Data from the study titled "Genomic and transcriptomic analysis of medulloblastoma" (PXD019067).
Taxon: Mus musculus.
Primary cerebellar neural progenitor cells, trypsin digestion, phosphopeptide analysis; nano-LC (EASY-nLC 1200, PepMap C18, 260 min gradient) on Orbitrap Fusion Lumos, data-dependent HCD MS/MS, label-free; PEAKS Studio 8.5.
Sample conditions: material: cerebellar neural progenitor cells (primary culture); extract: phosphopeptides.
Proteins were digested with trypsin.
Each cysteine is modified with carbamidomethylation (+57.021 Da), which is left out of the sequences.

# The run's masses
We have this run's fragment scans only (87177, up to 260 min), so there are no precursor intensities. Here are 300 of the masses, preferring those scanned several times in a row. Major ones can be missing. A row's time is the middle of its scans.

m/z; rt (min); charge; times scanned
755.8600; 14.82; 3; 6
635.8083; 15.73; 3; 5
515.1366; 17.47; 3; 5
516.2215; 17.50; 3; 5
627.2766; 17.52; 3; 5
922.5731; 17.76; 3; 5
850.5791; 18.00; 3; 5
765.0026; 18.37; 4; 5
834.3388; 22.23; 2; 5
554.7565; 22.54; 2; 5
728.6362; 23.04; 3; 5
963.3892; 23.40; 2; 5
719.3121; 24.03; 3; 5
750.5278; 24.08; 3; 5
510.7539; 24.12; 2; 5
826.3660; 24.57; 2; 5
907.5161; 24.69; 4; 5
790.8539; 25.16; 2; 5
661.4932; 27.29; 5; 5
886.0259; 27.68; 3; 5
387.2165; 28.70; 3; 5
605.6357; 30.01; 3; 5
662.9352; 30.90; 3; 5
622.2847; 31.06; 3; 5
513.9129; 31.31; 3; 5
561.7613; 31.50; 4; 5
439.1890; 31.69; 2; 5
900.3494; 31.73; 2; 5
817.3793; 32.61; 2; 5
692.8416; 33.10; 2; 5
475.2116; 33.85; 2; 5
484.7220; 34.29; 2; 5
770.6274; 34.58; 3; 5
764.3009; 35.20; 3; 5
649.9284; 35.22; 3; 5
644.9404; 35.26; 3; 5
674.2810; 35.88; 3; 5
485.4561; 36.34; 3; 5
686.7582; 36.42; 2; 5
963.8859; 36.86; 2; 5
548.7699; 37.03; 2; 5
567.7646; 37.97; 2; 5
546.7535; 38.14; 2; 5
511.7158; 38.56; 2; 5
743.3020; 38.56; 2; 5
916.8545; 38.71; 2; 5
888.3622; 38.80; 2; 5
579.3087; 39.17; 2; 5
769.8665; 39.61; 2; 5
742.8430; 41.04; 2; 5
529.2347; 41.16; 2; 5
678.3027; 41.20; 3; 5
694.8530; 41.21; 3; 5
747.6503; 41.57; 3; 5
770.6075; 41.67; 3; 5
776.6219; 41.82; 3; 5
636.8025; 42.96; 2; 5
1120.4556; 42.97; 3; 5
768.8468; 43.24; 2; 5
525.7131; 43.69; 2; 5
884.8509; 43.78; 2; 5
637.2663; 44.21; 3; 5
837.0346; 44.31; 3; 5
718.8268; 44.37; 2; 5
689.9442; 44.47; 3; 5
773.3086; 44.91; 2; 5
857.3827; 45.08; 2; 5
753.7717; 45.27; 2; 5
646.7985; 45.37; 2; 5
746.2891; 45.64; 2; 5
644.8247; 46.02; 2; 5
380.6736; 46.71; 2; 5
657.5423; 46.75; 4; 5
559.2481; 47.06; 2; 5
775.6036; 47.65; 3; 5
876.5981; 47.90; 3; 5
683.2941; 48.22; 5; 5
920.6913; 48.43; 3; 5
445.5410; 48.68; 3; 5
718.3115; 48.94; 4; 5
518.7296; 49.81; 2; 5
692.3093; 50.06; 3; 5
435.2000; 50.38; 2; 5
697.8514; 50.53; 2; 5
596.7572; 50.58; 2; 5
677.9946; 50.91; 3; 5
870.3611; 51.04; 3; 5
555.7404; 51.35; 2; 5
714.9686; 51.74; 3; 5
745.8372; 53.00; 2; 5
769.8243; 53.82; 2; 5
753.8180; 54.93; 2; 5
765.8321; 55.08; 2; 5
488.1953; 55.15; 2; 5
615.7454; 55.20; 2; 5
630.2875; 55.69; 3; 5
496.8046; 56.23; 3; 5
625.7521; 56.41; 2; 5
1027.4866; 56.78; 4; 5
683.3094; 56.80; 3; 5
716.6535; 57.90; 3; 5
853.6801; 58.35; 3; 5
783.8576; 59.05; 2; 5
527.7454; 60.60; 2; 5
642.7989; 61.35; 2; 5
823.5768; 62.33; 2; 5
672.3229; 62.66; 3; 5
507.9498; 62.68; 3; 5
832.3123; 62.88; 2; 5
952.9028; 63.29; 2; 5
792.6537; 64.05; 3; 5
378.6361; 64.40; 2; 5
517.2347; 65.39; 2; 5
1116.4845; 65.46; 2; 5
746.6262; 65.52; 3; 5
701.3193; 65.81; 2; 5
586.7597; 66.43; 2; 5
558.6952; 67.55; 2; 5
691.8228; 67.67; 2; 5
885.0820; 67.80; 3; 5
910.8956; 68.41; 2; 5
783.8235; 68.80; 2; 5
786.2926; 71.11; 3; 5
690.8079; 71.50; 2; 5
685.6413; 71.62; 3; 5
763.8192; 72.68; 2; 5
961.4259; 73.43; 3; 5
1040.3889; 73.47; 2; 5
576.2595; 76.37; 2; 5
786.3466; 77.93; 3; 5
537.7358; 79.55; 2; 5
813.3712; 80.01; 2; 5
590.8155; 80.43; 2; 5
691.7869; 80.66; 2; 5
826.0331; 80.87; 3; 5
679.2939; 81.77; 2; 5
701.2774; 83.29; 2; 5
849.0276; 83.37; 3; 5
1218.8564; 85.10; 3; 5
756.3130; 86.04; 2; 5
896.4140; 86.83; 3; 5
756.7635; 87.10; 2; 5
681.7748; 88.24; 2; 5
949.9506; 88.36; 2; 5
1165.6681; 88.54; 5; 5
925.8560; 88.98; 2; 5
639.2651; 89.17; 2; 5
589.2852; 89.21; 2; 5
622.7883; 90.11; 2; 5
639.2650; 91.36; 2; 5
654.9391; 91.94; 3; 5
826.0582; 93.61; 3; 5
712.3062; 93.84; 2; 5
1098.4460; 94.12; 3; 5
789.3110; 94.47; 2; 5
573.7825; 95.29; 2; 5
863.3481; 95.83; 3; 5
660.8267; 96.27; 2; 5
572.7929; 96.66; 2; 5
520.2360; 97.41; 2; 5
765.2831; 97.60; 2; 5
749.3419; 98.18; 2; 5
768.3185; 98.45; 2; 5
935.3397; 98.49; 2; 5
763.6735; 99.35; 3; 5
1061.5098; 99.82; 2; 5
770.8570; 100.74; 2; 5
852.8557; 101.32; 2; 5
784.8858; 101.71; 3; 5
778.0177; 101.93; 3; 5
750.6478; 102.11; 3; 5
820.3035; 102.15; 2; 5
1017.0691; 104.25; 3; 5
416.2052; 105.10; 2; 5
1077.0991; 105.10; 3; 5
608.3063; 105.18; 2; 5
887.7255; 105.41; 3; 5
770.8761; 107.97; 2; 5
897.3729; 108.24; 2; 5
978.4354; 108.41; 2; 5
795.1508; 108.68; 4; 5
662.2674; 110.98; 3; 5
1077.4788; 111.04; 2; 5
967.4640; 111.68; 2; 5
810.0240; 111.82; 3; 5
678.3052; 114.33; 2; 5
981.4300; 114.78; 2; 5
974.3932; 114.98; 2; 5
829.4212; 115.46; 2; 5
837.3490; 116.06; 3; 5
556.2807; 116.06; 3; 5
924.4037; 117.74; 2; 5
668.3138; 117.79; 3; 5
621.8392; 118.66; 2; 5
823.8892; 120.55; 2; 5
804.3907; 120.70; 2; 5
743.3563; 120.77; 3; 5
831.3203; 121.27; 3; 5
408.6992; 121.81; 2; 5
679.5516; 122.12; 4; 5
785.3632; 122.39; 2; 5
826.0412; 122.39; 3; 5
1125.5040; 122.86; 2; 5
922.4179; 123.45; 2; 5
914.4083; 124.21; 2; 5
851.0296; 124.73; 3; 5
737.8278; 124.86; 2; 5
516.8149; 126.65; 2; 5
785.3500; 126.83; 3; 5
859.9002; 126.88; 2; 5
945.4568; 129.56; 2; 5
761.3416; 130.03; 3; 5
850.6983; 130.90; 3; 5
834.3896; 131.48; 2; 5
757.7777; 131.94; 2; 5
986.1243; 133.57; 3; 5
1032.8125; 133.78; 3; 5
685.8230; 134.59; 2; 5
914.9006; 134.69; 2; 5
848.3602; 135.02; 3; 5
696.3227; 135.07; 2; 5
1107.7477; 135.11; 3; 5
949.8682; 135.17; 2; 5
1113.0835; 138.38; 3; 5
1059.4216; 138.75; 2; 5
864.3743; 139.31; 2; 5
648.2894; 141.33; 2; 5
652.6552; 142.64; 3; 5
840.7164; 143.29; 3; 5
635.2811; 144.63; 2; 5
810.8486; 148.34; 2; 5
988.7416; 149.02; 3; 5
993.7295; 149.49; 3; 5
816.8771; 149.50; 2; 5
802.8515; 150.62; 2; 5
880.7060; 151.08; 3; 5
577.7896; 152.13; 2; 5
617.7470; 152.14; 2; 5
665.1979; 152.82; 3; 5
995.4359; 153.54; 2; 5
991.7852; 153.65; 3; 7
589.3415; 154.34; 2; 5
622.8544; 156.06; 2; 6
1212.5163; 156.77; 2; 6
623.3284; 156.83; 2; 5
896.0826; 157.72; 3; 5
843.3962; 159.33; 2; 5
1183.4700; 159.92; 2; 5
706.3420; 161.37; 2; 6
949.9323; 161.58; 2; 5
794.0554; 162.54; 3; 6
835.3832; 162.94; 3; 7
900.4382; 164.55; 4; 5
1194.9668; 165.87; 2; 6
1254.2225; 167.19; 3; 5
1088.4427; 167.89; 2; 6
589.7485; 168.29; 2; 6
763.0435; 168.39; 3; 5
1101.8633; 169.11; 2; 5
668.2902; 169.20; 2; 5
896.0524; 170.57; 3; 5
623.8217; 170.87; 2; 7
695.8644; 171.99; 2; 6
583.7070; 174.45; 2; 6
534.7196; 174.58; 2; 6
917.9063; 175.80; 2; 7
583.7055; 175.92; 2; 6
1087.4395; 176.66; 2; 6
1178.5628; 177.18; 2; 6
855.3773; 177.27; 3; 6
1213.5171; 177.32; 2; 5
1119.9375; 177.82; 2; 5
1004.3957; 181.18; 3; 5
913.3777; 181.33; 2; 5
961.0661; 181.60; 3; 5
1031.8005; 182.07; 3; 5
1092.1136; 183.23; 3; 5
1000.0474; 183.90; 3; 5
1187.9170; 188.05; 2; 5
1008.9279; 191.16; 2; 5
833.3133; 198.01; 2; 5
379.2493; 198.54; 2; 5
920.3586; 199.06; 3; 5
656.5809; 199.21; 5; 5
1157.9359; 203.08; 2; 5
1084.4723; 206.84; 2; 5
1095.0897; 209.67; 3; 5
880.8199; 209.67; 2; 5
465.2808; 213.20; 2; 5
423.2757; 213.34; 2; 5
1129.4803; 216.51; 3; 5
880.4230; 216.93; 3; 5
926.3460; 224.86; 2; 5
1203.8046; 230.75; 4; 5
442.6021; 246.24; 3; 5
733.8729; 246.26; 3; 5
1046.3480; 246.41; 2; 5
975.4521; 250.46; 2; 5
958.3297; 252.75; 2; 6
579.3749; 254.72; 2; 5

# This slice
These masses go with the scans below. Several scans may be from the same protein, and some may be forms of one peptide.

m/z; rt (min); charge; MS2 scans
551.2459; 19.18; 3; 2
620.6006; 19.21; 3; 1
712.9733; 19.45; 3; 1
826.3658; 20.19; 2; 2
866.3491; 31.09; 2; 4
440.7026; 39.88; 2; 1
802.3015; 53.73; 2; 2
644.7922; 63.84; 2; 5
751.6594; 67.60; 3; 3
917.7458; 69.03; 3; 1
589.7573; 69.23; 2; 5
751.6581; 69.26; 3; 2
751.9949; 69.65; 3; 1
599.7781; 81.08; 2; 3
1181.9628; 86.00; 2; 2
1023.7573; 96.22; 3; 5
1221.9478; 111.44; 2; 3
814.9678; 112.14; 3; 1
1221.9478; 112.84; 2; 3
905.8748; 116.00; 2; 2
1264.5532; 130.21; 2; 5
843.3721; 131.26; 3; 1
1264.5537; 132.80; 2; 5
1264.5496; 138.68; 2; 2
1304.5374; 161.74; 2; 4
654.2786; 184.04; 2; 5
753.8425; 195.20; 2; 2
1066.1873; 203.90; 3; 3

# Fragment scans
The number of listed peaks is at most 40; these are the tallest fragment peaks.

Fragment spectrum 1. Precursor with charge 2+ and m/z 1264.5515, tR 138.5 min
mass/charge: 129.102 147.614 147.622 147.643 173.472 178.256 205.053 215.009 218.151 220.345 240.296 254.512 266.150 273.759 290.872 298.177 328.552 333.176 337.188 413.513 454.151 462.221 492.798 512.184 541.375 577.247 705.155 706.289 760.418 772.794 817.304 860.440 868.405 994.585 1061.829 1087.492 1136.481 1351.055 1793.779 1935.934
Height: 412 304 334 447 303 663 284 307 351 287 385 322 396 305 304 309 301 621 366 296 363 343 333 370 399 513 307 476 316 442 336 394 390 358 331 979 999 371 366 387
Peptide: GS(ph)LPPAALESSDSTNTTIEDEDAK
Estimated confidence: 55%
Close rivals: GSLPPAALESSDSTNT(ph)TIEDEDAK 10%; GSLPPAALESSDSTNTT(ph)IEDEDAK 10%; GSLPPAALESSDS(ph)TNTTIEDEDAK 5%
The site of the modification is ambiguous.
Labelled peaks for the leading candidate: {"y21-NH3 2+": 1087.492, "y3": 333.176, "y5": 577.247, "y6": 706.289, "y1-H2O": 129.102, "internal PPA": 266.150, "b4-H3PO4": 337.188, "y2": 218.151, "y4": 462.221}

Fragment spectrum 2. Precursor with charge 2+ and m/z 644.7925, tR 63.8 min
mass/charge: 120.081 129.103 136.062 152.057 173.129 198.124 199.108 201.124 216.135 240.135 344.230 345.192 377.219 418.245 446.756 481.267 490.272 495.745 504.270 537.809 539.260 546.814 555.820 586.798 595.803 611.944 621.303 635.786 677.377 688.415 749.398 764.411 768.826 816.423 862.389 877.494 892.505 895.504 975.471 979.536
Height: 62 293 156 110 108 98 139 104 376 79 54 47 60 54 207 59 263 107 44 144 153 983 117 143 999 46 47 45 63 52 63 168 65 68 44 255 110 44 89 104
Peptide: LSGFS(ph)FKKS(ph)K
Estimated confidence: 98%
Labelled peaks: {"precursor-H3PO4 2+": 595.803, "y2-H3PO4": 216.135, "y1-H2O": 129.103, "b8-H3PO4": 877.494, "y9-H3PO4 2+": 539.260, "a2": 173.129, "y8-H3PO4 2+": 495.745, "b2": 201.124, "b8": 975.471, "b3-H2O": 240.135, "b7-H3PO4": 749.398, "Imm-F": 120.081, "y3-H3PO4": 344.230, "b6-H3PO4": 621.303, "precursor-H2O 2+": 635.786}

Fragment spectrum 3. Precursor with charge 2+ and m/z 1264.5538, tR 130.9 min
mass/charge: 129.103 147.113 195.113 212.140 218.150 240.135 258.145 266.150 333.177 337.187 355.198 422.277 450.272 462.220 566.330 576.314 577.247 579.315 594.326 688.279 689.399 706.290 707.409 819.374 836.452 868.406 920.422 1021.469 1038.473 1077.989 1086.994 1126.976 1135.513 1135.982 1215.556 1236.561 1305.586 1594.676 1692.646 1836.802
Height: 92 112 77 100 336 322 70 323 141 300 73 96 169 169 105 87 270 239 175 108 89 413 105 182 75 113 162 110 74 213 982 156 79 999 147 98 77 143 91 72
Peptide: GSLPPAALESSDS(ph)TNTTIEDEDAK
Estimated confidence: 55%
Close rivals: GSLPPAALES(ph)SDSTNTTIEDEDAK 25%; GSLPPAALESS(ph)DSTNTTIEDEDAK 20%
The site of the modification is ambiguous.
Labelled peaks for the leading candidate: {"y21 2+": 1135.982, "y21-H3PO4 2+": 1086.994, "y6": 706.290, "y2": 218.150, "internal PPA": 266.150, "b3-H2O": 240.135, "b4-H2O": 337.187, "y5": 577.247, "internal PPAALE": 579.315, "y7": 819.374, "b7": 594.326, "internal PPAAL": 450.272, "y4": 462.220, "y8": 920.422, "y21-H2O 2+": 1126.976, "precursor-H3PO4 2+": 1215.556, "y15-H3PO4": 1594.676, "y3": 333.177, "y1": 147.113, "y9": 1021.469, "y6-H2O": 688.279, "a7": 566.330, "b8": 707.409, "y11": 1236.561, "y1-H2O": 129.103, "y15": 1692.646, "b8-H2O": 689.399, "b7-H2O": 576.314, "y10": 1135.513, "internal PP": 195.113, "y12-H3PO4": 1305.586, "b9": 836.452, "y20-H3PO4 2+": 1038.473, "b4": 355.198, "y17-H3PO4": 1836.802, "b3": 258.145}

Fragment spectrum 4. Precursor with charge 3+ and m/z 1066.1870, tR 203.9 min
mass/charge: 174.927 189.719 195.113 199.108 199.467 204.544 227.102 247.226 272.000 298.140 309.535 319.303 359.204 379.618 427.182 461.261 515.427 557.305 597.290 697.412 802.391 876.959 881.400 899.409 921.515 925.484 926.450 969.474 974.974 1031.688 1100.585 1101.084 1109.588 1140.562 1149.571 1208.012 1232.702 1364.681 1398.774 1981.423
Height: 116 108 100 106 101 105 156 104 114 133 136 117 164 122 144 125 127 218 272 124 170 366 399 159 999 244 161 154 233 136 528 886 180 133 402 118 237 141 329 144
Peptide: GSGTPEAEGLPPVGPPPCPS(ph)PTLPGPLPTPSR
Estimated confidence: 90%
Labelled peaks: {"y9": 921.515, "y22-H3PO4 2+ isotope": 1101.084, "y22-H3PO4 2+": 1100.585, "y22 2+": 1149.571, "b10-H2O": 881.400, "y17-H3PO4 2+": 876.959, "y14-H3PO4": 1398.774, "internal PEAEGL": 597.290, "y18-H3PO4 2+": 925.484, "y12": 1232.702, "y5": 557.305, "y3": 359.204, "b10": 899.409, "internal PE": 227.102, "internal PEAE": 427.182, "internal PEA": 298.140, "y22-H2O 2+": 1140.562, "y9 2+": 461.261, "internal TP": 199.108, "internal PP": 195.113}

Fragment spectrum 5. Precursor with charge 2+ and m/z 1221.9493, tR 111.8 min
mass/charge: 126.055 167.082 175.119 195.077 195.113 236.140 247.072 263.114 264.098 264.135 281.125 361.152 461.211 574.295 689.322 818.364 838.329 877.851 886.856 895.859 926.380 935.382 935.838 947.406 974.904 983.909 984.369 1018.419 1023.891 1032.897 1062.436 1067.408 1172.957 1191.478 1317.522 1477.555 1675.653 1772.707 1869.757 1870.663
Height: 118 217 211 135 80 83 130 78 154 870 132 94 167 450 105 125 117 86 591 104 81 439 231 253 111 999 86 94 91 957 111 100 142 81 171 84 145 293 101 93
Peptide: NPS(ph)PPPPTCGS(ph)EDEEDLGGGDR
Estimated confidence: 99%
Labelled peaks: {"y19-H3PO4 2+": 983.909, "y19 2+": 1032.897, "y17-H3PO4 2+": 886.856, "y6": 574.295, "y18-H3PO4 2+": 935.382, "y17-H3PO4": 1772.707, "y9": 947.406, "y17 2+": 935.838, "y1": 175.119, "y13-H3PO4": 1317.522, "y5": 461.211, "y16-H3PO4": 1675.653, "precursor-H3PO4 2+": 1172.957, "b2-NH3": 195.077, "b3-H3PO4": 281.125, "y8": 818.364, "y16-H3PO4 2+": 838.329, "y10": 1062.436, "y7": 689.322, "y18-H3PO4": 1869.757, "b10-H2O": 1067.408, "y19-H2O 2+": 1023.891, "y18 2+": 984.369, "y14-H3PO4": 1477.555, "y11": 1191.478, "internal PP": 195.113}

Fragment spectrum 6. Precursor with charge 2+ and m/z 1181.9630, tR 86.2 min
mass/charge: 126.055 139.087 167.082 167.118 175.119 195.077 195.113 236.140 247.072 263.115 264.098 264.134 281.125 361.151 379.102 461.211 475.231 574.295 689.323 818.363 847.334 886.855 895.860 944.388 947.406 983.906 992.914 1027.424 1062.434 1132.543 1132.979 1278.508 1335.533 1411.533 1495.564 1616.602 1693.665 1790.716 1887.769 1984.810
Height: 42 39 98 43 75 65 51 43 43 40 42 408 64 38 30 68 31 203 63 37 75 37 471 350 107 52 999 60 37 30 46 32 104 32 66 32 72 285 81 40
Against scan 5, the neutral mass is about 79.97 Da lighter. Recurring here: that scan's y1, y5, y6, y7, y8, y9 and y10. Moved by the same mass, divided by the ion's charge: that scan's y17 2+ to 895.860, y18 2+ to 944.388, y19 2+ to 992.914.
Peptide: NPS(ph)PPPPTCGSEDEEDLGGGDR
Estimated confidence: 99%
Labelled peaks: {"y19 2+": 992.914, "y17 2+": 895.860, "y18 2+": 944.388, "y17": 1790.716, "y6": 574.295, "y9": 947.406, "y13": 1335.533, "y18": 1887.769, "y16 2+": 847.334, "y1": 175.119, "y16": 1693.665, "y5": 461.211, "y14": 1495.564, "b2-NH3": 195.077, "b3-H3PO4": 281.125, "y7": 689.323, "y20-H3PO4 2+": 1027.424, "y19-H2O 2+": 983.906, "internal PP": 195.113, "precursor-H3PO4 2+": 1132.979, "internal PP-CO": 167.118, "y19": 1984.810, "y10": 1062.434, "y8": 818.363, "y17-H2O 2+": 886.855, "y12": 1278.508, "b5-H3PO4": 475.231, "b3": 379.102}

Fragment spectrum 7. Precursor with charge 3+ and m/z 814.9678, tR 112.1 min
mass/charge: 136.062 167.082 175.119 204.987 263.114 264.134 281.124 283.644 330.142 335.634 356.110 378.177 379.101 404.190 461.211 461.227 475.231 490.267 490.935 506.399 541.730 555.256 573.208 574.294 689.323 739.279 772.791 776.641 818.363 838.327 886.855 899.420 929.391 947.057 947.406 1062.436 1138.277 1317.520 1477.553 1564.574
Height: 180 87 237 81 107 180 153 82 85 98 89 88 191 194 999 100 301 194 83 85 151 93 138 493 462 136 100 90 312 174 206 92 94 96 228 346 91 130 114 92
The same neutral mass as scan 5, at another charge and at about the same time. The peaks in common include that scan's y1, y5, y6, y7, y8, y9 and y10.
Peptide: NPS(ph)PPPPTCGS(ph)EDEEDLGGGDR
Estimated confidence: 99%
Labelled peaks: {"y5": 461.211, "y6": 574.294, "y7": 689.323, "y10": 1062.436, "y8": 818.363, "b5-H3PO4": 475.231, "y1": 175.119, "y9": 947.406, "y17-H3PO4 2+": 886.855, "y4": 404.190, "internal PPPPT": 490.267, "b3": 379.101, "y16-H3PO4 2+": 838.327, "b3-H3PO4": 281.124, "b5": 573.208, "y14-H3PO4 2+": 739.279, "y13-H3PO4": 1317.520, "y14-H3PO4": 1477.553, "y9-H2O": 929.391, "b4-H3PO4": 378.177, "y3-NH3": 330.142}

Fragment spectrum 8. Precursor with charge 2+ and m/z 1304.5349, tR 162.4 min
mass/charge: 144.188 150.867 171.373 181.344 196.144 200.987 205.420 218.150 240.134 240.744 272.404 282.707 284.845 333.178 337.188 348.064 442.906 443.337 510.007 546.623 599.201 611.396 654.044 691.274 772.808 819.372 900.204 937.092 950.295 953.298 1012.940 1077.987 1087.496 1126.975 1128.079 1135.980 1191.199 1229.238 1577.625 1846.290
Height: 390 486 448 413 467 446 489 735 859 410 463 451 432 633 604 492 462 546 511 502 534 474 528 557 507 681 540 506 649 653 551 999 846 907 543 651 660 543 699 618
Peptide: unidentified

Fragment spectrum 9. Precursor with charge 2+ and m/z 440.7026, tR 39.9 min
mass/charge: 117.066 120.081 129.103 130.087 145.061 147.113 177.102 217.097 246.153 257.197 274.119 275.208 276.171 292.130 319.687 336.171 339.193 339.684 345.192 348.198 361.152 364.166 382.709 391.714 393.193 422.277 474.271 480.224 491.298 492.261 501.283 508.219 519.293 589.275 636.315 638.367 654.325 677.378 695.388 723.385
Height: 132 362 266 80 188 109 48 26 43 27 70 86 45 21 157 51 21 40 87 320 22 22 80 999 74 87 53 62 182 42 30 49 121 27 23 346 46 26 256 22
Peptide: SGFS(ph)FKK
Estimated confidence: 99%
Labelled peaks: {"precursor-H3PO4 2+": 391.714, "Imm-F": 120.081, "y5-H3PO4": 638.367, "y6-H3PO4 2+": 348.198, "y1-H2O": 129.103, "y6-H3PO4": 695.388, "b2": 145.061, "y4-H3PO4": 491.298, "y5-H3PO4 2+": 319.687, "a2": 117.066, "y1": 147.113, "y3": 422.277, "y2": 275.208, "y1-NH3": 130.087, "b3-H2O": 274.119, "b5-H3PO4": 508.219, "internal FK": 276.171, "y4-H3PO4 2+": 246.153, "y4": 589.275, "y2-H2O": 257.197, "b6-H3PO4": 636.315, "b4-H3PO4": 361.152, "b3": 292.130}

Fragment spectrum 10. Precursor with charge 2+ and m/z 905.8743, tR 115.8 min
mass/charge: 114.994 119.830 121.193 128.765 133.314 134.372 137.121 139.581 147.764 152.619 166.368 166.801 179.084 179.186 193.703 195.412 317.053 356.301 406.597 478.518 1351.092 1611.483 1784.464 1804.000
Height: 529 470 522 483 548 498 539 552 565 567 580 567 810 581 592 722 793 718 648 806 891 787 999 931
Peptide: unidentified

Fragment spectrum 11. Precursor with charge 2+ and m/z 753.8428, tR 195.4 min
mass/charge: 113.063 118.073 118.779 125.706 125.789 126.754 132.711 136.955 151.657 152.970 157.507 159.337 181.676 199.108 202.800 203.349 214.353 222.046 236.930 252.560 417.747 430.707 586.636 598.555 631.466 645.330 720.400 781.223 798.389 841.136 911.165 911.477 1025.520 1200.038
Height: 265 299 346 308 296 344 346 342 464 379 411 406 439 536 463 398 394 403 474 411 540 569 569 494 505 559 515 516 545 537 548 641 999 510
Peptide: GSS(ph)GLNLGNFFASR
Estimated confidence: 40%
Close rivals: GS(ph)SGLNLGNFFASR 20%
The site of the modification is ambiguous.
Labelled peaks for the leading candidate: {"y9": 1025.520, "y8": 911.477, "y7": 798.389}

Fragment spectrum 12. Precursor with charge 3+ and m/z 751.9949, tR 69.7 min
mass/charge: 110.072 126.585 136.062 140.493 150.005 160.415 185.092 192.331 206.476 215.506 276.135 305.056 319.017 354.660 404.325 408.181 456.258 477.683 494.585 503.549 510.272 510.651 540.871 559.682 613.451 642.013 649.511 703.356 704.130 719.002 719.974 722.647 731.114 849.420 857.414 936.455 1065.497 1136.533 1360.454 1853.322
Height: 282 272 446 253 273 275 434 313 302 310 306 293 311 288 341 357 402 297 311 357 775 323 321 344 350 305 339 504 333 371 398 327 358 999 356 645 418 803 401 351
Peptide: SPS(ph)ANENSLHAESPGFSQASR isolated at M+1
Estimated confidence: 45%
Close rivals: SPSANENS(ph)LHAESPGFSQASR isolated at M+1 30%; S(ph)PSANENSLHAESPGFSQASR isolated at M+1 10%
The site of the modification is ambiguous.
Labelled peaks for the leading candidate: {"y8": 849.420, "y11": 1136.533, "y9": 936.455, "b2": 185.092, "y10": 1065.497, "precursor-H3PO4 3+": 719.002, "y20 3+": 722.647, "Imm-H": 110.072}

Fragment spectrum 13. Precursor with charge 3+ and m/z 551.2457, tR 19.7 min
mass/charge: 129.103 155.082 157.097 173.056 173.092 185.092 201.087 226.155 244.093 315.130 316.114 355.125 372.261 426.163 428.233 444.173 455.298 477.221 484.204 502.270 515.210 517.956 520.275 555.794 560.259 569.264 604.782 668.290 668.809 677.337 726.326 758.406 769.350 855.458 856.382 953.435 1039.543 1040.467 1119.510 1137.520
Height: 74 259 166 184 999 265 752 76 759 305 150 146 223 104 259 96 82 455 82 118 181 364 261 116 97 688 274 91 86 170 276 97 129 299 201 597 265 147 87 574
Peptide: AEDGAAPSPSSET(ph)PKK
Estimated confidence: 95%
Labelled peaks: {"a2": 173.092, "internal DGA": 244.093, "b2": 201.087, "y10 2+": 569.264, "y8": 953.435, "y10": 1137.520, "y8 2+": 477.221, "internal DGAA": 315.130, "y8-H3PO4": 855.458, "y14 2+": 726.326, "y11 2+": 604.782, "internal PS": 185.092, "y10-H3PO4": 1039.543, "y10-H3PO4 2+": 520.275, "y8-H3PO4 2+": 428.233, "y3": 372.261, "y7": 856.382, "internal DG": 173.056, "b6": 515.210, "y14-H3PO4 2+": 677.337, "internal PS-CO": 157.097, "b3": 316.114, "y9": 1040.467, "b4-H2O": 355.125, "y6": 769.350, "y11-H3PO4 2+": 555.794, "b5-H2O": 426.163, "y7-H3PO4": 758.406, "y10-H2O 2+": 560.259, "b5": 444.173, "y10-H2O": 1119.510, "y13 2+": 668.809, "y4-H3PO4": 455.298, "internal PK": 226.155, "y1-H2O": 129.103}

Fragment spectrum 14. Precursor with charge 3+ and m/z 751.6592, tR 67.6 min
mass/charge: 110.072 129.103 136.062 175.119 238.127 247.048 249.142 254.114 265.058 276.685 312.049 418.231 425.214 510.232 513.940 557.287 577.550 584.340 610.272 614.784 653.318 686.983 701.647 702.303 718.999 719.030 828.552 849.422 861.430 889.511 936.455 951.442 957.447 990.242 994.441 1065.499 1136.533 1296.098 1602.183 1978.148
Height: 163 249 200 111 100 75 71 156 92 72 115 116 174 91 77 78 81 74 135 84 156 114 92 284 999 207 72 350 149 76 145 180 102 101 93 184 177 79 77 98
Peptide: S(ph)PSANENSLHAESPGFSQASR
Estimated confidence: 85%
Labelled peaks: {"precursor-H3PO4 3+": 718.999, "y8": 849.422, "y10": 1065.499, "y18 2+": 951.442, "y11": 1136.533, "y8 2+": 425.214, "Imm-H": 110.072, "b3-H3PO4": 254.114, "y9": 936.455, "b12-H3PO4 2+": 610.272, "y1": 175.119, "b2": 265.058, "b10-H3PO4 2+": 510.232, "b2-H2O": 247.048}

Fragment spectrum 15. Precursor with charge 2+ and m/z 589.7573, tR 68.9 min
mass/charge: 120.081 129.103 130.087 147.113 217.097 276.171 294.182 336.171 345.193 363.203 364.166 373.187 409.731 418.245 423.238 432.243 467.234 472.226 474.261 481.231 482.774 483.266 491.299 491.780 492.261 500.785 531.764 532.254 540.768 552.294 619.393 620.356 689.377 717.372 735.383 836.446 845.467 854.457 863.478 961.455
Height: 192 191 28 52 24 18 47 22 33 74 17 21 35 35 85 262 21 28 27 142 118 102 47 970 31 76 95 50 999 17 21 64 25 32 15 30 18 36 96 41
Peptide: FS(ph)FKKS(ph)FK
Estimated confidence: 99%
Labelled peaks: {"precursor-H3PO4 2+": 540.768, "Imm-F": 120.081, "y1-H2O": 129.103, "y3-H3PO4": 363.203, "b5-H3PO4": 620.356, "y1": 147.113, "y2": 294.182, "y4-H3PO4": 491.299, "y5": 717.372, "b4-H3PO4": 492.261, "y1-NH3": 130.087, "b2-H3PO4": 217.097, "y7-H3PO4 2+": 467.234, "y5-H3PO4": 619.393, "y2-H2O": 276.171, "b3-H3PO4": 364.166}

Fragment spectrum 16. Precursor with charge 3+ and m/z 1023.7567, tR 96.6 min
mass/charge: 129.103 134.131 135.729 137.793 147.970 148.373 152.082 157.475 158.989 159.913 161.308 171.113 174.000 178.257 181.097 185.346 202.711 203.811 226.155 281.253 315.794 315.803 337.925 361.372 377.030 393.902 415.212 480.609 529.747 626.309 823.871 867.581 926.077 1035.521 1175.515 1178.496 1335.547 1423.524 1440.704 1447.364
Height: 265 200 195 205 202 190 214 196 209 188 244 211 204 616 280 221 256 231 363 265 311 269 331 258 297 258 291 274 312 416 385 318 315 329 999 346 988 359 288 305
Peptide: KPENPS(ph)ESDTEEPTICGPTQDDFHMK
Estimated confidence: 25%
Close rivals: KPENPSES(ph)DTEEPTICGPTQDDFHMK 25%; KPENPSESDT(ph)EEPTICGPTQDDFHMK 10%
The site of the modification is ambiguous.
Labelled peaks for the leading candidate: {"y10": 1175.515, "y11": 1335.547, "y14 2+": 823.871, "b2": 226.155, "b12": 1423.524, "y3": 415.212, "y1-H2O": 129.103}

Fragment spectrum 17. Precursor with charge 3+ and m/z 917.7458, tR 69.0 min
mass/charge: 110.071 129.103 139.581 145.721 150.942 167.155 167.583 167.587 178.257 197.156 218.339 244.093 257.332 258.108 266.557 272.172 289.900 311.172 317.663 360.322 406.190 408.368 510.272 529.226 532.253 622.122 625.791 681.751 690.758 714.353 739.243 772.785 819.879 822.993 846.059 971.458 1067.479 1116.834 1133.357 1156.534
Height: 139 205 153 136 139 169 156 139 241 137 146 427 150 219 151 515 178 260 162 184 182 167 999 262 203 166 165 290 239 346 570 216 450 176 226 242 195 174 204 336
Peptide: DEAAAAAGGEGAAAPGEQAGGAGAEGAAGGEPR
Estimated confidence: 60%
Labelled peaks: {"y2": 272.172, "y19 2+": 819.879, "internal GGE": 244.093, "y8": 714.353, "y14": 1156.534, "b6": 529.226, "internal AAAP": 311.172, "y11": 971.458, "internal EGA": 258.108, "y26-H2O 2+": 1067.479}

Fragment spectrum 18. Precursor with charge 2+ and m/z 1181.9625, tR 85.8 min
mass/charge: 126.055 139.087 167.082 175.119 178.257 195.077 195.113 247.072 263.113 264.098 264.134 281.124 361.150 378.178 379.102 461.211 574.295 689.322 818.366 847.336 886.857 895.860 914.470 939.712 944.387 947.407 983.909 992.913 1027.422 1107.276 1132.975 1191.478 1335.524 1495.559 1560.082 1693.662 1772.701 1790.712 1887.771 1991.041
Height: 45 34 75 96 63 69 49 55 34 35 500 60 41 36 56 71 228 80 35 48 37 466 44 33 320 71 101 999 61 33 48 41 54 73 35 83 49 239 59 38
The same precursor as scan 6 and at about the same time. Shared peaks include scan 6's y14, y16, y16 2+, y17, y17 2+, y18, y18 2+ and y19 2+.
Peptide: NPS(ph)PPPPTCGSEDEEDLGGGDR
Estimated confidence: 99%
Labelled peaks: {"y19 2+": 992.913, "y17 2+": 895.860, "y18 2+": 944.387, "y17": 1790.712, "y6": 574.295, "y19-H2O 2+": 983.909, "y1": 175.119, "y16": 1693.662, "y7": 689.322, "y14": 1495.559, "y9": 947.407, "y5": 461.211, "b2-NH3": 195.077, "y20-H3PO4 2+": 1027.422, "b3-H3PO4": 281.124, "y18": 1887.771, "b3": 379.102, "y13": 1335.524, "y17-H2O": 1772.701, "internal PP": 195.113, "y16 2+": 847.336, "precursor-H3PO4 2+": 1132.975, "y11": 1191.478, "y17-H2O 2+": 886.857, "b4-H3PO4": 378.178, "y8": 818.366}

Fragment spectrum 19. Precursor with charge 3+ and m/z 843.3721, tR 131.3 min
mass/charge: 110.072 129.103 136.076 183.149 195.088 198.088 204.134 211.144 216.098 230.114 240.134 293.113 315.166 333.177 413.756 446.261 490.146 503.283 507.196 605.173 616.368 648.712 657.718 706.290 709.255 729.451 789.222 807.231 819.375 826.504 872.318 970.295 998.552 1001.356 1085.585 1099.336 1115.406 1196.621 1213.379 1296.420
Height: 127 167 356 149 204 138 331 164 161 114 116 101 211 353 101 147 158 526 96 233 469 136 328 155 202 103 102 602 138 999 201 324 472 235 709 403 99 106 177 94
Peptide: GSLPPAALESSDSTNTT(ph)IEDEDAK
Estimated confidence: 15%
Close rivals: GSLPPAALESSDSTNT(ph)TIEDEDAK 15%; GSLPPAALESSDS(ph)TNTTIEDEDAK 10%; GSLPPAALESSDST(ph)NTTIEDEDAK 5%
The site of the modification is ambiguous.
Labelled peaks for the leading candidate: {"y3": 333.177, "y3-H2O": 315.166, "y1-H2O": 129.103, "y6": 706.290, "y7": 819.375, "b3-H2O": 240.134}

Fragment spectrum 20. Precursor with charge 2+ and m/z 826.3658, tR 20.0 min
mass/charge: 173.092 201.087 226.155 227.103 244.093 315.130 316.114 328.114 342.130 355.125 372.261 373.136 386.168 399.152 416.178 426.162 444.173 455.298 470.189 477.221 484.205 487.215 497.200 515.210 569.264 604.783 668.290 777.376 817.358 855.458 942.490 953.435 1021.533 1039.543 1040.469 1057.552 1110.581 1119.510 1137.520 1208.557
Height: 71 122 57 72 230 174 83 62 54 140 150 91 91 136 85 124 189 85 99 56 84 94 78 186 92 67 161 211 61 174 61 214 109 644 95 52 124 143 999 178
The same neutral mass as scan 13, in a different charge state and at about the same time. The peaks in common include scan 13's b6, y3, y8, y8 2+, y9, y10, y10 2+ and y11 2+.
Peptide: AEDGAAPSPSSET(ph)PKK
Estimated confidence: 90%
Close rivals: AEDGAAPSPSS(ph)ETPKK 5%
The site of the modification is ambiguous.
Labelled peaks for the leading candidate: {"y10": 1137.520, "y10-H3PO4": 1039.543, "internal DGA": 244.093, "y8": 953.435, "precursor-H3PO4 2+": 777.376, "b5": 444.173, "b6": 515.210, "y11": 1208.557, "y8-H3PO4": 855.458, "internal DGAA": 315.130, "y3": 372.261, "y10-H2O": 1119.510, "b4-H2O": 355.125, "y11-H3PO4": 1110.581, "b5-H2O": 426.162, "b2": 201.087, "y9": 1040.469, "a6": 487.215, "y10 2+": 569.264, "b4": 373.136, "y4-H3PO4": 455.298, "a5": 416.178, "b3": 316.114, "b6-H2O": 497.200, "a2": 173.092, "y11 2+": 604.783, "y9-H3PO4": 942.490, "precursor-H2O 2+": 817.358, "internal PK": 226.155, "y8 2+": 477.221}

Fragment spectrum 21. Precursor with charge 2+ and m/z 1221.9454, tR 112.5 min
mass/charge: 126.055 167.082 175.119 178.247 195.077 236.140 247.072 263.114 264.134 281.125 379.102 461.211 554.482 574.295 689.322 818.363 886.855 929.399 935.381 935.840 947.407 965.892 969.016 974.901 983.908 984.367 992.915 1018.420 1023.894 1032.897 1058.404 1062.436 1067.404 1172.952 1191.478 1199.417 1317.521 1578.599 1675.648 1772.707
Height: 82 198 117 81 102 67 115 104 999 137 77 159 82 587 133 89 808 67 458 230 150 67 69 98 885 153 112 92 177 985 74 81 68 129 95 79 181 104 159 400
Same neutral mass as scan 7, at another charge and at about the same time. Recurring here: that scan's b3, y1, y5, y6, y7, y8, y9 and y10.
Peptide: NPS(ph)PPPPTCGS(ph)EDEEDLGGGDR
Estimated confidence: 98%
Labelled peaks: {"y19 2+": 1032.897, "y19-H3PO4 2+": 983.908, "y17-H3PO4 2+": 886.855, "y6": 574.295, "y18-H3PO4 2+": 935.381, "y17-H3PO4": 1772.707, "y17 2+": 935.840, "y13-H3PO4": 1317.521, "y19-H2O 2+": 1023.894, "y5": 461.211, "y16-H3PO4": 1675.648, "y18 2+": 984.367, "y9": 947.407, "b3-H3PO4": 281.125, "y7": 689.322, "precursor-H3PO4 2+": 1172.952, "y1": 175.119, "y15-H3PO4": 1578.599, "b2-NH3": 195.077, "y11": 1191.478, "y8": 818.363, "y10": 1062.436, "b3": 379.102, "b10-H2O": 1067.404, "y9-H2O": 929.399}

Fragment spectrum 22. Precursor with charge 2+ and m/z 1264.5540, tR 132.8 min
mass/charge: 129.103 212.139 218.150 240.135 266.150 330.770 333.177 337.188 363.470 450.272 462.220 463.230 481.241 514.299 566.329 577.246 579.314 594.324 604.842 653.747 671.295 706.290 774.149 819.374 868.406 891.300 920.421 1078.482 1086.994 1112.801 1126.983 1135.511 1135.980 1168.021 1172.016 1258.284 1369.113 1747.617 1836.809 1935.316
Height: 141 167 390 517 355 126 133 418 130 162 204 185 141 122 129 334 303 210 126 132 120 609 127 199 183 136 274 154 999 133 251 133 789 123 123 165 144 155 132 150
Peptide: GSLPPAALESSDS(ph)TNTTIEDEDAK
Estimated confidence: 30%
Close rivals: GSLPPAALESS(ph)DSTNTTIEDEDAK 25%; GSLPPAALES(ph)SDSTNTTIEDEDAK 20%; GSLPPAALESSDST(ph)NTTIEDEDAK 10%
The site of the modification is ambiguous.
Labelled peaks for the leading candidate: {"y21-H3PO4 2+": 1086.994, "y21 2+": 1135.980, "y6": 706.290, "b3-H2O": 240.135, "b4-H2O": 337.188, "y2": 218.150, "internal PPA": 266.150, "y5": 577.246, "internal PPAALE": 579.314, "y8": 920.421, "y21-H2O 2+": 1126.983, "b7": 594.324, "y4": 462.220, "y7": 819.374, "internal PPAAL": 450.272, "y1-H2O": 129.103, "y3": 333.177, "y10": 1135.511, "y17-H3PO4": 1836.809, "a7": 566.329}

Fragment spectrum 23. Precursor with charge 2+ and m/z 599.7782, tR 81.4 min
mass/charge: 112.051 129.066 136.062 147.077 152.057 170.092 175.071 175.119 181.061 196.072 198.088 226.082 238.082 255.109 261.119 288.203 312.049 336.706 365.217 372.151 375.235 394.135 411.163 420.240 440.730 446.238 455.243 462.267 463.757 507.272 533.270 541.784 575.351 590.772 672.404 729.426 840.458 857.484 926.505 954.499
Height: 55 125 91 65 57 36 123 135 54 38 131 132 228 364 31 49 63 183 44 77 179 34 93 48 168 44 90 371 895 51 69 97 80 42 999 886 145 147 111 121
Peptide: SSS(ph)QGPLSSIR
Estimated confidence: 99%
Labelled peaks: {"y6": 672.404, "y9-H3PO4 2+": 463.757, "y7": 729.426, "y4": 462.267, "y6 2+": 336.706, "y3": 375.235, "y8": 857.484, "y8-NH3": 840.458, "y1": 175.119, "b2": 175.071, "y9-H3PO4": 926.505, "y5": 575.351, "b4-H3PO4": 372.151, "a2": 147.077, "y10-H3PO4 2+": 507.272, "y2": 288.203, "y8-H2O 2+": 420.240, "y7 2+": 365.217, "precursor-H2O 2+": 590.772}

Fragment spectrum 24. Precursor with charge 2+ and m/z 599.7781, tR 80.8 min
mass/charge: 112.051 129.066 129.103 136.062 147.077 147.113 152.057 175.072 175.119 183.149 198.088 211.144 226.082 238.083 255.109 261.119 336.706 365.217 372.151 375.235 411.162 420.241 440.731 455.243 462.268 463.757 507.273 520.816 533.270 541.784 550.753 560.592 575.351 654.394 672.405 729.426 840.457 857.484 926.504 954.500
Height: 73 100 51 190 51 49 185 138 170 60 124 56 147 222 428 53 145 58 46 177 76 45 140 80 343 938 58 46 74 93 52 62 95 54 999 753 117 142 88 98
Same precursor as scan 23. The peaks in common include that scan's y3, y4, y5, y6, y6 2+, y7, y7 2+ and y8.
Peptide: SSS(ph)QGPLSSIR
Estimated confidence: 99%
Labelled peaks: {"y6": 672.405, "y9-H3PO4 2+": 463.757, "y7": 729.426, "y4": 462.268, "y3": 375.235, "y1": 175.119, "y6 2+": 336.706, "y8": 857.484, "b2": 175.072, "y8-NH3": 840.457, "y5": 575.351, "y9-H3PO4": 926.504, "internal PL-CO": 183.149, "y10-H3PO4 2+": 507.273, "y7 2+": 365.217, "internal PL": 211.144, "y6-H2O": 654.394, "a2": 147.077, "b4-H3PO4": 372.151, "y8-H2O 2+": 420.241}

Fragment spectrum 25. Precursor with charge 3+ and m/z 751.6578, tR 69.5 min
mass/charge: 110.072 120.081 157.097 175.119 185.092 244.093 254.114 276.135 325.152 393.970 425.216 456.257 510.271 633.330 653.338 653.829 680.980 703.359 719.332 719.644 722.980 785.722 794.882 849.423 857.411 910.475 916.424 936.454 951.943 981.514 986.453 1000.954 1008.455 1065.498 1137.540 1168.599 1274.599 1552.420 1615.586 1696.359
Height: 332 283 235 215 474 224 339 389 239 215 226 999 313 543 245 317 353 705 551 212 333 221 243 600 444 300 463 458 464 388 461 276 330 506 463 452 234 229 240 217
Peptide: SPSANENS(ph)LHAESPGFSQASR
Estimated confidence: 45%
Close rivals: SPS(ph)ANENSLHAESPGFSQASR 35%; S(ph)PSANENSLHAESPGFSQASR 5%
The site of the modification is ambiguous.
Labelled peaks for the leading candidate: {"y8": 849.423, "y10": 1065.498, "b2": 185.092, "y9": 936.454, "b3-H2O": 254.114, "Imm-H": 110.072, "Imm-F": 120.081, "b4-H2O": 325.152, "a2": 157.097, "y8 2+": 425.216, "y1": 175.119}

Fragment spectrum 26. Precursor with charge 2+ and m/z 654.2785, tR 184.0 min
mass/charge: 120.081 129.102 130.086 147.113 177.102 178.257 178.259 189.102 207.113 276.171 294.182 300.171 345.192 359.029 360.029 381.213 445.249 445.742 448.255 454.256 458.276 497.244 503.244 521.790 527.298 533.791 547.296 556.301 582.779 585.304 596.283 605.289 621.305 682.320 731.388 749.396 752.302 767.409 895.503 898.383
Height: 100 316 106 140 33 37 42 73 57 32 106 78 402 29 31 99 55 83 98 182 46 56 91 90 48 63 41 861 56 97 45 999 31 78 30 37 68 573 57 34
Peptide: S(ph)FKLS(ph)GFSFK
Estimated confidence: 98%
Labelled peaks: {"precursor-H3PO4 2+": 605.289, "y7-H3PO4": 767.409, "b3-H3PO4": 345.192, "y1-H2O": 129.102, "y1": 147.113, "y1-NH3": 130.086, "y2": 294.182, "Imm-F": 120.081, "y3": 381.213, "y8-H3PO4 2+": 448.255, "y5": 585.304, "y9-H3PO4 2+": 521.790, "y6": 752.302, "y8-H3PO4": 895.503, "y8 2+": 497.244, "b4-H3PO4": 458.276, "y2-H2O": 276.171}

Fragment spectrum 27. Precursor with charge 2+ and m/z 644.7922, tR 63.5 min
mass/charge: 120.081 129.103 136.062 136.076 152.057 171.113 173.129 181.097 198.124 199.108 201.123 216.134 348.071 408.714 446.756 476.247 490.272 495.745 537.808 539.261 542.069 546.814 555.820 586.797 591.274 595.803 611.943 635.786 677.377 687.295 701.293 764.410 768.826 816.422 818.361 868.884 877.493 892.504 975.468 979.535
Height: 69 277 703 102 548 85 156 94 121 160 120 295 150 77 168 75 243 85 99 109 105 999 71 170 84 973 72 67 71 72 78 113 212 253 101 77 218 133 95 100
Peptide: LSGFS(ph)FKKS(ph)K
Estimated confidence: 90%
Labelled peaks: {"precursor-H3PO4 2+": 595.803, "y2-H3PO4": 216.134, "y1-H2O": 129.103, "b8-H3PO4": 877.493, "a2": 173.129, "b2": 201.123, "y9-H3PO4 2+": 539.261, "b8": 975.468, "y8-H3PO4 2+": 495.745, "Imm-F": 120.081, "precursor-H2O 2+": 635.786}

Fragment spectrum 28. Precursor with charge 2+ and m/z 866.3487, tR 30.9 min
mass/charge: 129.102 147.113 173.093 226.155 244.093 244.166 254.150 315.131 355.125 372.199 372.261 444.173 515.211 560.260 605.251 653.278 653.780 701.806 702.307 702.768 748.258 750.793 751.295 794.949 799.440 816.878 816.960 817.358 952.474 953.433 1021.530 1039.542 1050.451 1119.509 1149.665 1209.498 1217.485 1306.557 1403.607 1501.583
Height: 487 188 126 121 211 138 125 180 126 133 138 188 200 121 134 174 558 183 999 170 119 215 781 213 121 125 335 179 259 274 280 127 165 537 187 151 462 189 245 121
Compared with scan 20, this peptide measures about 79.97 Da heavier. Shared peaks include that scan's b5, b6, y3 and y8. Shifted by that mass: that scan's y10 to 1217.485.
Peptide: AEDGAAPS(ph)PSSET(ph)PKK
Estimated confidence: 55%
Close rivals: AEDGAAPS(ph)PSS(ph)ETPKK 20%; AEDGAAPS(ph)PS(ph)SETPKK 10%
The site of the modification is ambiguous.
Labelled peaks for the leading candidate: {"y10-H3PO4": 1119.509, "y1-H2O": 129.102, "y10": 1217.485, "y8": 953.433, "internal DGA": 244.093, "b6": 515.211, "b5": 444.173, "y1": 147.113, "internal DGAA": 315.131, "precursor-H3PO4 2+": 817.358, "y3": 372.261, "a2": 173.093, "b4-H2O": 355.125, "y10-H3PO4 2+": 560.260}

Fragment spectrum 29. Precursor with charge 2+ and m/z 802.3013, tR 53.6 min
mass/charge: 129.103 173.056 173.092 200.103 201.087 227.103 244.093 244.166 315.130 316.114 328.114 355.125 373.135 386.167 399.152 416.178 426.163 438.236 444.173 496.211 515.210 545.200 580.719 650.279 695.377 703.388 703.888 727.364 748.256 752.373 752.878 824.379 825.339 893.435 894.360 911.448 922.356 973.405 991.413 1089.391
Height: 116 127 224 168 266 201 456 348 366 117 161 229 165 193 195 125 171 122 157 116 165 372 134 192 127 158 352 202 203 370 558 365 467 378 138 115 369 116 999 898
Relative to scan 13, the neutral mass is about 48.13 Da lighter. Shared peaks include that scan's b2, b3, b5 and b6. Moved by the same mass, divided by the ion's charge: that scan's y10 to 1089.391 (y9 here), y10 2+ to 545.200 (y9 2+ here), y11 2+ to 580.719 (y10 2+ here).
Peptide: AEDGAAPS(ph)PSSET(ph)PK
Estimated confidence: 75%
Close rivals: AEDGAAPS(ph)PSS(ph)ETPK 20%
The site of the modification is ambiguous.
Labelled peaks for the leading candidate: {"y9-H3PO4": 991.413, "y9": 1089.391, "y7": 825.339, "internal DGA": 244.093, "y9 2+": 545.200, "internal DGAA": 315.130, "y2": 244.166, "b2": 201.087, "b4-H2O": 355.125, "a2": 173.092, "y7-H3PO4": 727.364, "b5-H2O": 426.163, "internal GAA": 200.103, "b4": 373.135, "b6": 515.210, "b5": 444.173, "y8-H3PO4": 894.360, "y10 2+": 580.719, "internal DG": 173.056, "a5": 416.178, "b3": 316.114, "y1-H2O": 129.103, "y9-H3PO4 2+": 496.211}

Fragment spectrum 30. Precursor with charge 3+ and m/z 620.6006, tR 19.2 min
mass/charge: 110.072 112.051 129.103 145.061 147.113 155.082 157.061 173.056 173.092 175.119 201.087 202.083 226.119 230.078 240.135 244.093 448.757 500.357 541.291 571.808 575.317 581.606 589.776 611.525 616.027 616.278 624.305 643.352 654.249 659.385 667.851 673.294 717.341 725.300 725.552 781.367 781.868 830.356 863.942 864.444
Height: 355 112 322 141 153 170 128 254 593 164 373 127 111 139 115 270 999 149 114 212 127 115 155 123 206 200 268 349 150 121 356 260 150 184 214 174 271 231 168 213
Peptide: AEDGAAPS(ph)PSSET(ph)PKKK
Estimated confidence: 40%
Close rivals: AEDGAAPS(ph)PSS(ph)ETPKKK 15%; AEDGAAPS(ph)PS(ph)SETPKKK 10%; AEDGAAPSPSS(ph)ET(ph)PKKK 10%
The site of the modification is ambiguous.
Labelled peaks for the leading candidate: {"a2": 173.092, "b2": 201.087, "y1-H2O": 129.103, "y15-H3PO4 2+ isotope": 781.868, "internal DGA": 244.093, "y11-H3PO4 2+": 624.305, "y11 2+": 673.294, "y15 2+": 830.356, "y15-H3PO4 2+": 781.367, "y1": 147.113, "y4": 500.357, "internal AAP": 240.135}

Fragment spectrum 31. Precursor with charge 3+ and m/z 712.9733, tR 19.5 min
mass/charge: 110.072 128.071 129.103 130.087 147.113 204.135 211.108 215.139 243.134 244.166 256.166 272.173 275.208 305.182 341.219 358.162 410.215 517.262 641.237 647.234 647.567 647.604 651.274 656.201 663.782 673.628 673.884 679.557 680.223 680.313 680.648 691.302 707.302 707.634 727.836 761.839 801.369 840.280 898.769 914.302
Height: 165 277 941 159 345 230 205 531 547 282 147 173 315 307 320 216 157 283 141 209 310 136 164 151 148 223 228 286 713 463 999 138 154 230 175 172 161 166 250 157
Peptide: SVNHETSGGRPMAES(ph)PDTGK
Estimated confidence: 80%
Close rivals: SVNHETS(ph)GGRPMAESPDTGK 5%
The site of the modification is ambiguous.
Labelled peaks for the leading candidate: {"precursor-H3PO4 3+ isotope": 680.648, "y1-H2O": 129.103, "precursor-H3PO4 3+": 680.313, "y1": 147.113, "y3": 305.182, "y5": 517.262, "precursor-NH3 3+ isotope": 707.634, "y2": 204.135, "y7-H3PO4 2+": 358.162, "b15-H3PO4 2+": 761.839, "Imm-H": 110.072, "b6-NH3": 651.274, "y16-H3PO4 2+": 801.369, "y1-NH3": 130.087, "precursor-NH3 3+": 707.302}

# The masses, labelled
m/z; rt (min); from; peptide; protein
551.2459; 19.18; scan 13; AEDGAAPSPSSET(ph)PKK; Marcks
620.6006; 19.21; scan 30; AEDGAAPS(ph)PSSET(ph)PKKK (only a guess); Marcks, if the peptide is right
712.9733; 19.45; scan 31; SVNHETSGGRPMAES(ph)PDTGK (site uncertain); Sh3d19
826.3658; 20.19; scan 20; AEDGAAPSPSSET(ph)PKK (site uncertain); Marcks
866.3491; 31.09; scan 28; AEDGAAPS(ph)PSSET(ph)PKK (site uncertain); Marcks
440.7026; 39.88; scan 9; SGFS(ph)FKK; Marcks
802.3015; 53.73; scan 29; AEDGAAPS(ph)PSSET(ph)PK (site uncertain); Marcks
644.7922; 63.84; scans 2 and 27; LSGFS(ph)FKKS(ph)K; Marcks
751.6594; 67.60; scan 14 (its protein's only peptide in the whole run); S(ph)PSANENSLHAESPGFSQASR; Fchsd2 (rests on one peptide)
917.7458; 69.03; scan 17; DEAAAAAGGEGAAAPGEQAGGAGAEGAAGGEPR (uncertain); Marcks, if the peptide is right
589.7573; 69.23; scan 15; FS(ph)FKKS(ph)FK; Marcks
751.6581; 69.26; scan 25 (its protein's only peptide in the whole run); SPSANENS(ph)LHAESPGFSQASR (site uncertain); Fchsd2 (rests on one peptide)
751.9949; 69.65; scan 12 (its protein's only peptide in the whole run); SPS(ph)ANENSLHAESPGFSQASR isolated at M+1 (site uncertain); Fchsd2 (rests on one peptide)
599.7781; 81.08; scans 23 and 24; SSS(ph)QGPLSSIR; Sh3d19
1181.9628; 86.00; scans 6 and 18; NPS(ph)PPPPTCGSEDEEDLGGGDR; Saal1
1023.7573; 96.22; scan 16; KPENPS(ph)ESDTEEPTICGPTQDDFHMK (only a guess); Saal1, if the peptide is right
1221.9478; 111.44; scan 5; NPS(ph)PPPPTCGS(ph)EDEEDLGGGDR; Saal1
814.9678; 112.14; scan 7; NPS(ph)PPPPTCGS(ph)EDEEDLGGGDR; Saal1
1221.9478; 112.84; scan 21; NPS(ph)PPPPTCGS(ph)EDEEDLGGGDR; Saal1
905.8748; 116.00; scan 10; unassigned; -
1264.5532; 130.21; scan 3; GSLPPAALESSDS(ph)TNTTIEDEDAK (site uncertain); Camk2b
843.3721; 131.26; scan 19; GSLPPAALESSDSTNTT(ph)IEDEDAK (only a guess); Camk2b, if the peptide is right
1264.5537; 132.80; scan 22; GSLPPAALESSDS(ph)TNTTIEDEDAK (site uncertain); Camk2b
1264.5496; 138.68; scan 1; GS(ph)LPPAALESSDSTNTTIEDEDAK (uncertain); Camk2b, if the peptide is right
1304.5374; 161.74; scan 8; unassigned; -
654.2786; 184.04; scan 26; S(ph)FKLS(ph)GFSFK; Marcks
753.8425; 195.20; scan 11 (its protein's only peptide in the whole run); GSS(ph)GLNLGNFFASR (only a guess); Pam, if the peptide is right (rests on one peptide)
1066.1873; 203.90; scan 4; GSGTPEAEGLPPVGPPPCPS(ph)PTLPGPLPTPSR; Camk2b

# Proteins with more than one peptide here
- Scans 2, 9, 13, 15, 20, 26, 27, 28 and 29: 6 peptides of Myristoylated alanine-rich C-kinase substrate (Marcks, P26645). These scans cover residues 131-146 and 151-168 of its 309 residues. Scans 17 and 30 may belong here too.
- Scans 3, 4 and 22: 2 peptides of calcium/calmodulin-dependent protein kinase (Camk2b, Q5SVI1). These scans cover residues 346-369 and 426-457 of its 589 residues. Scans 1 and 19 may belong here too.
- Scans 23, 24 and 31: 2 peptides of SH3 domain-containing protein 19 (Sh3d19, A0A571BEF4). These scans cover residues 49-59 and 390-409 of its 1065 residues.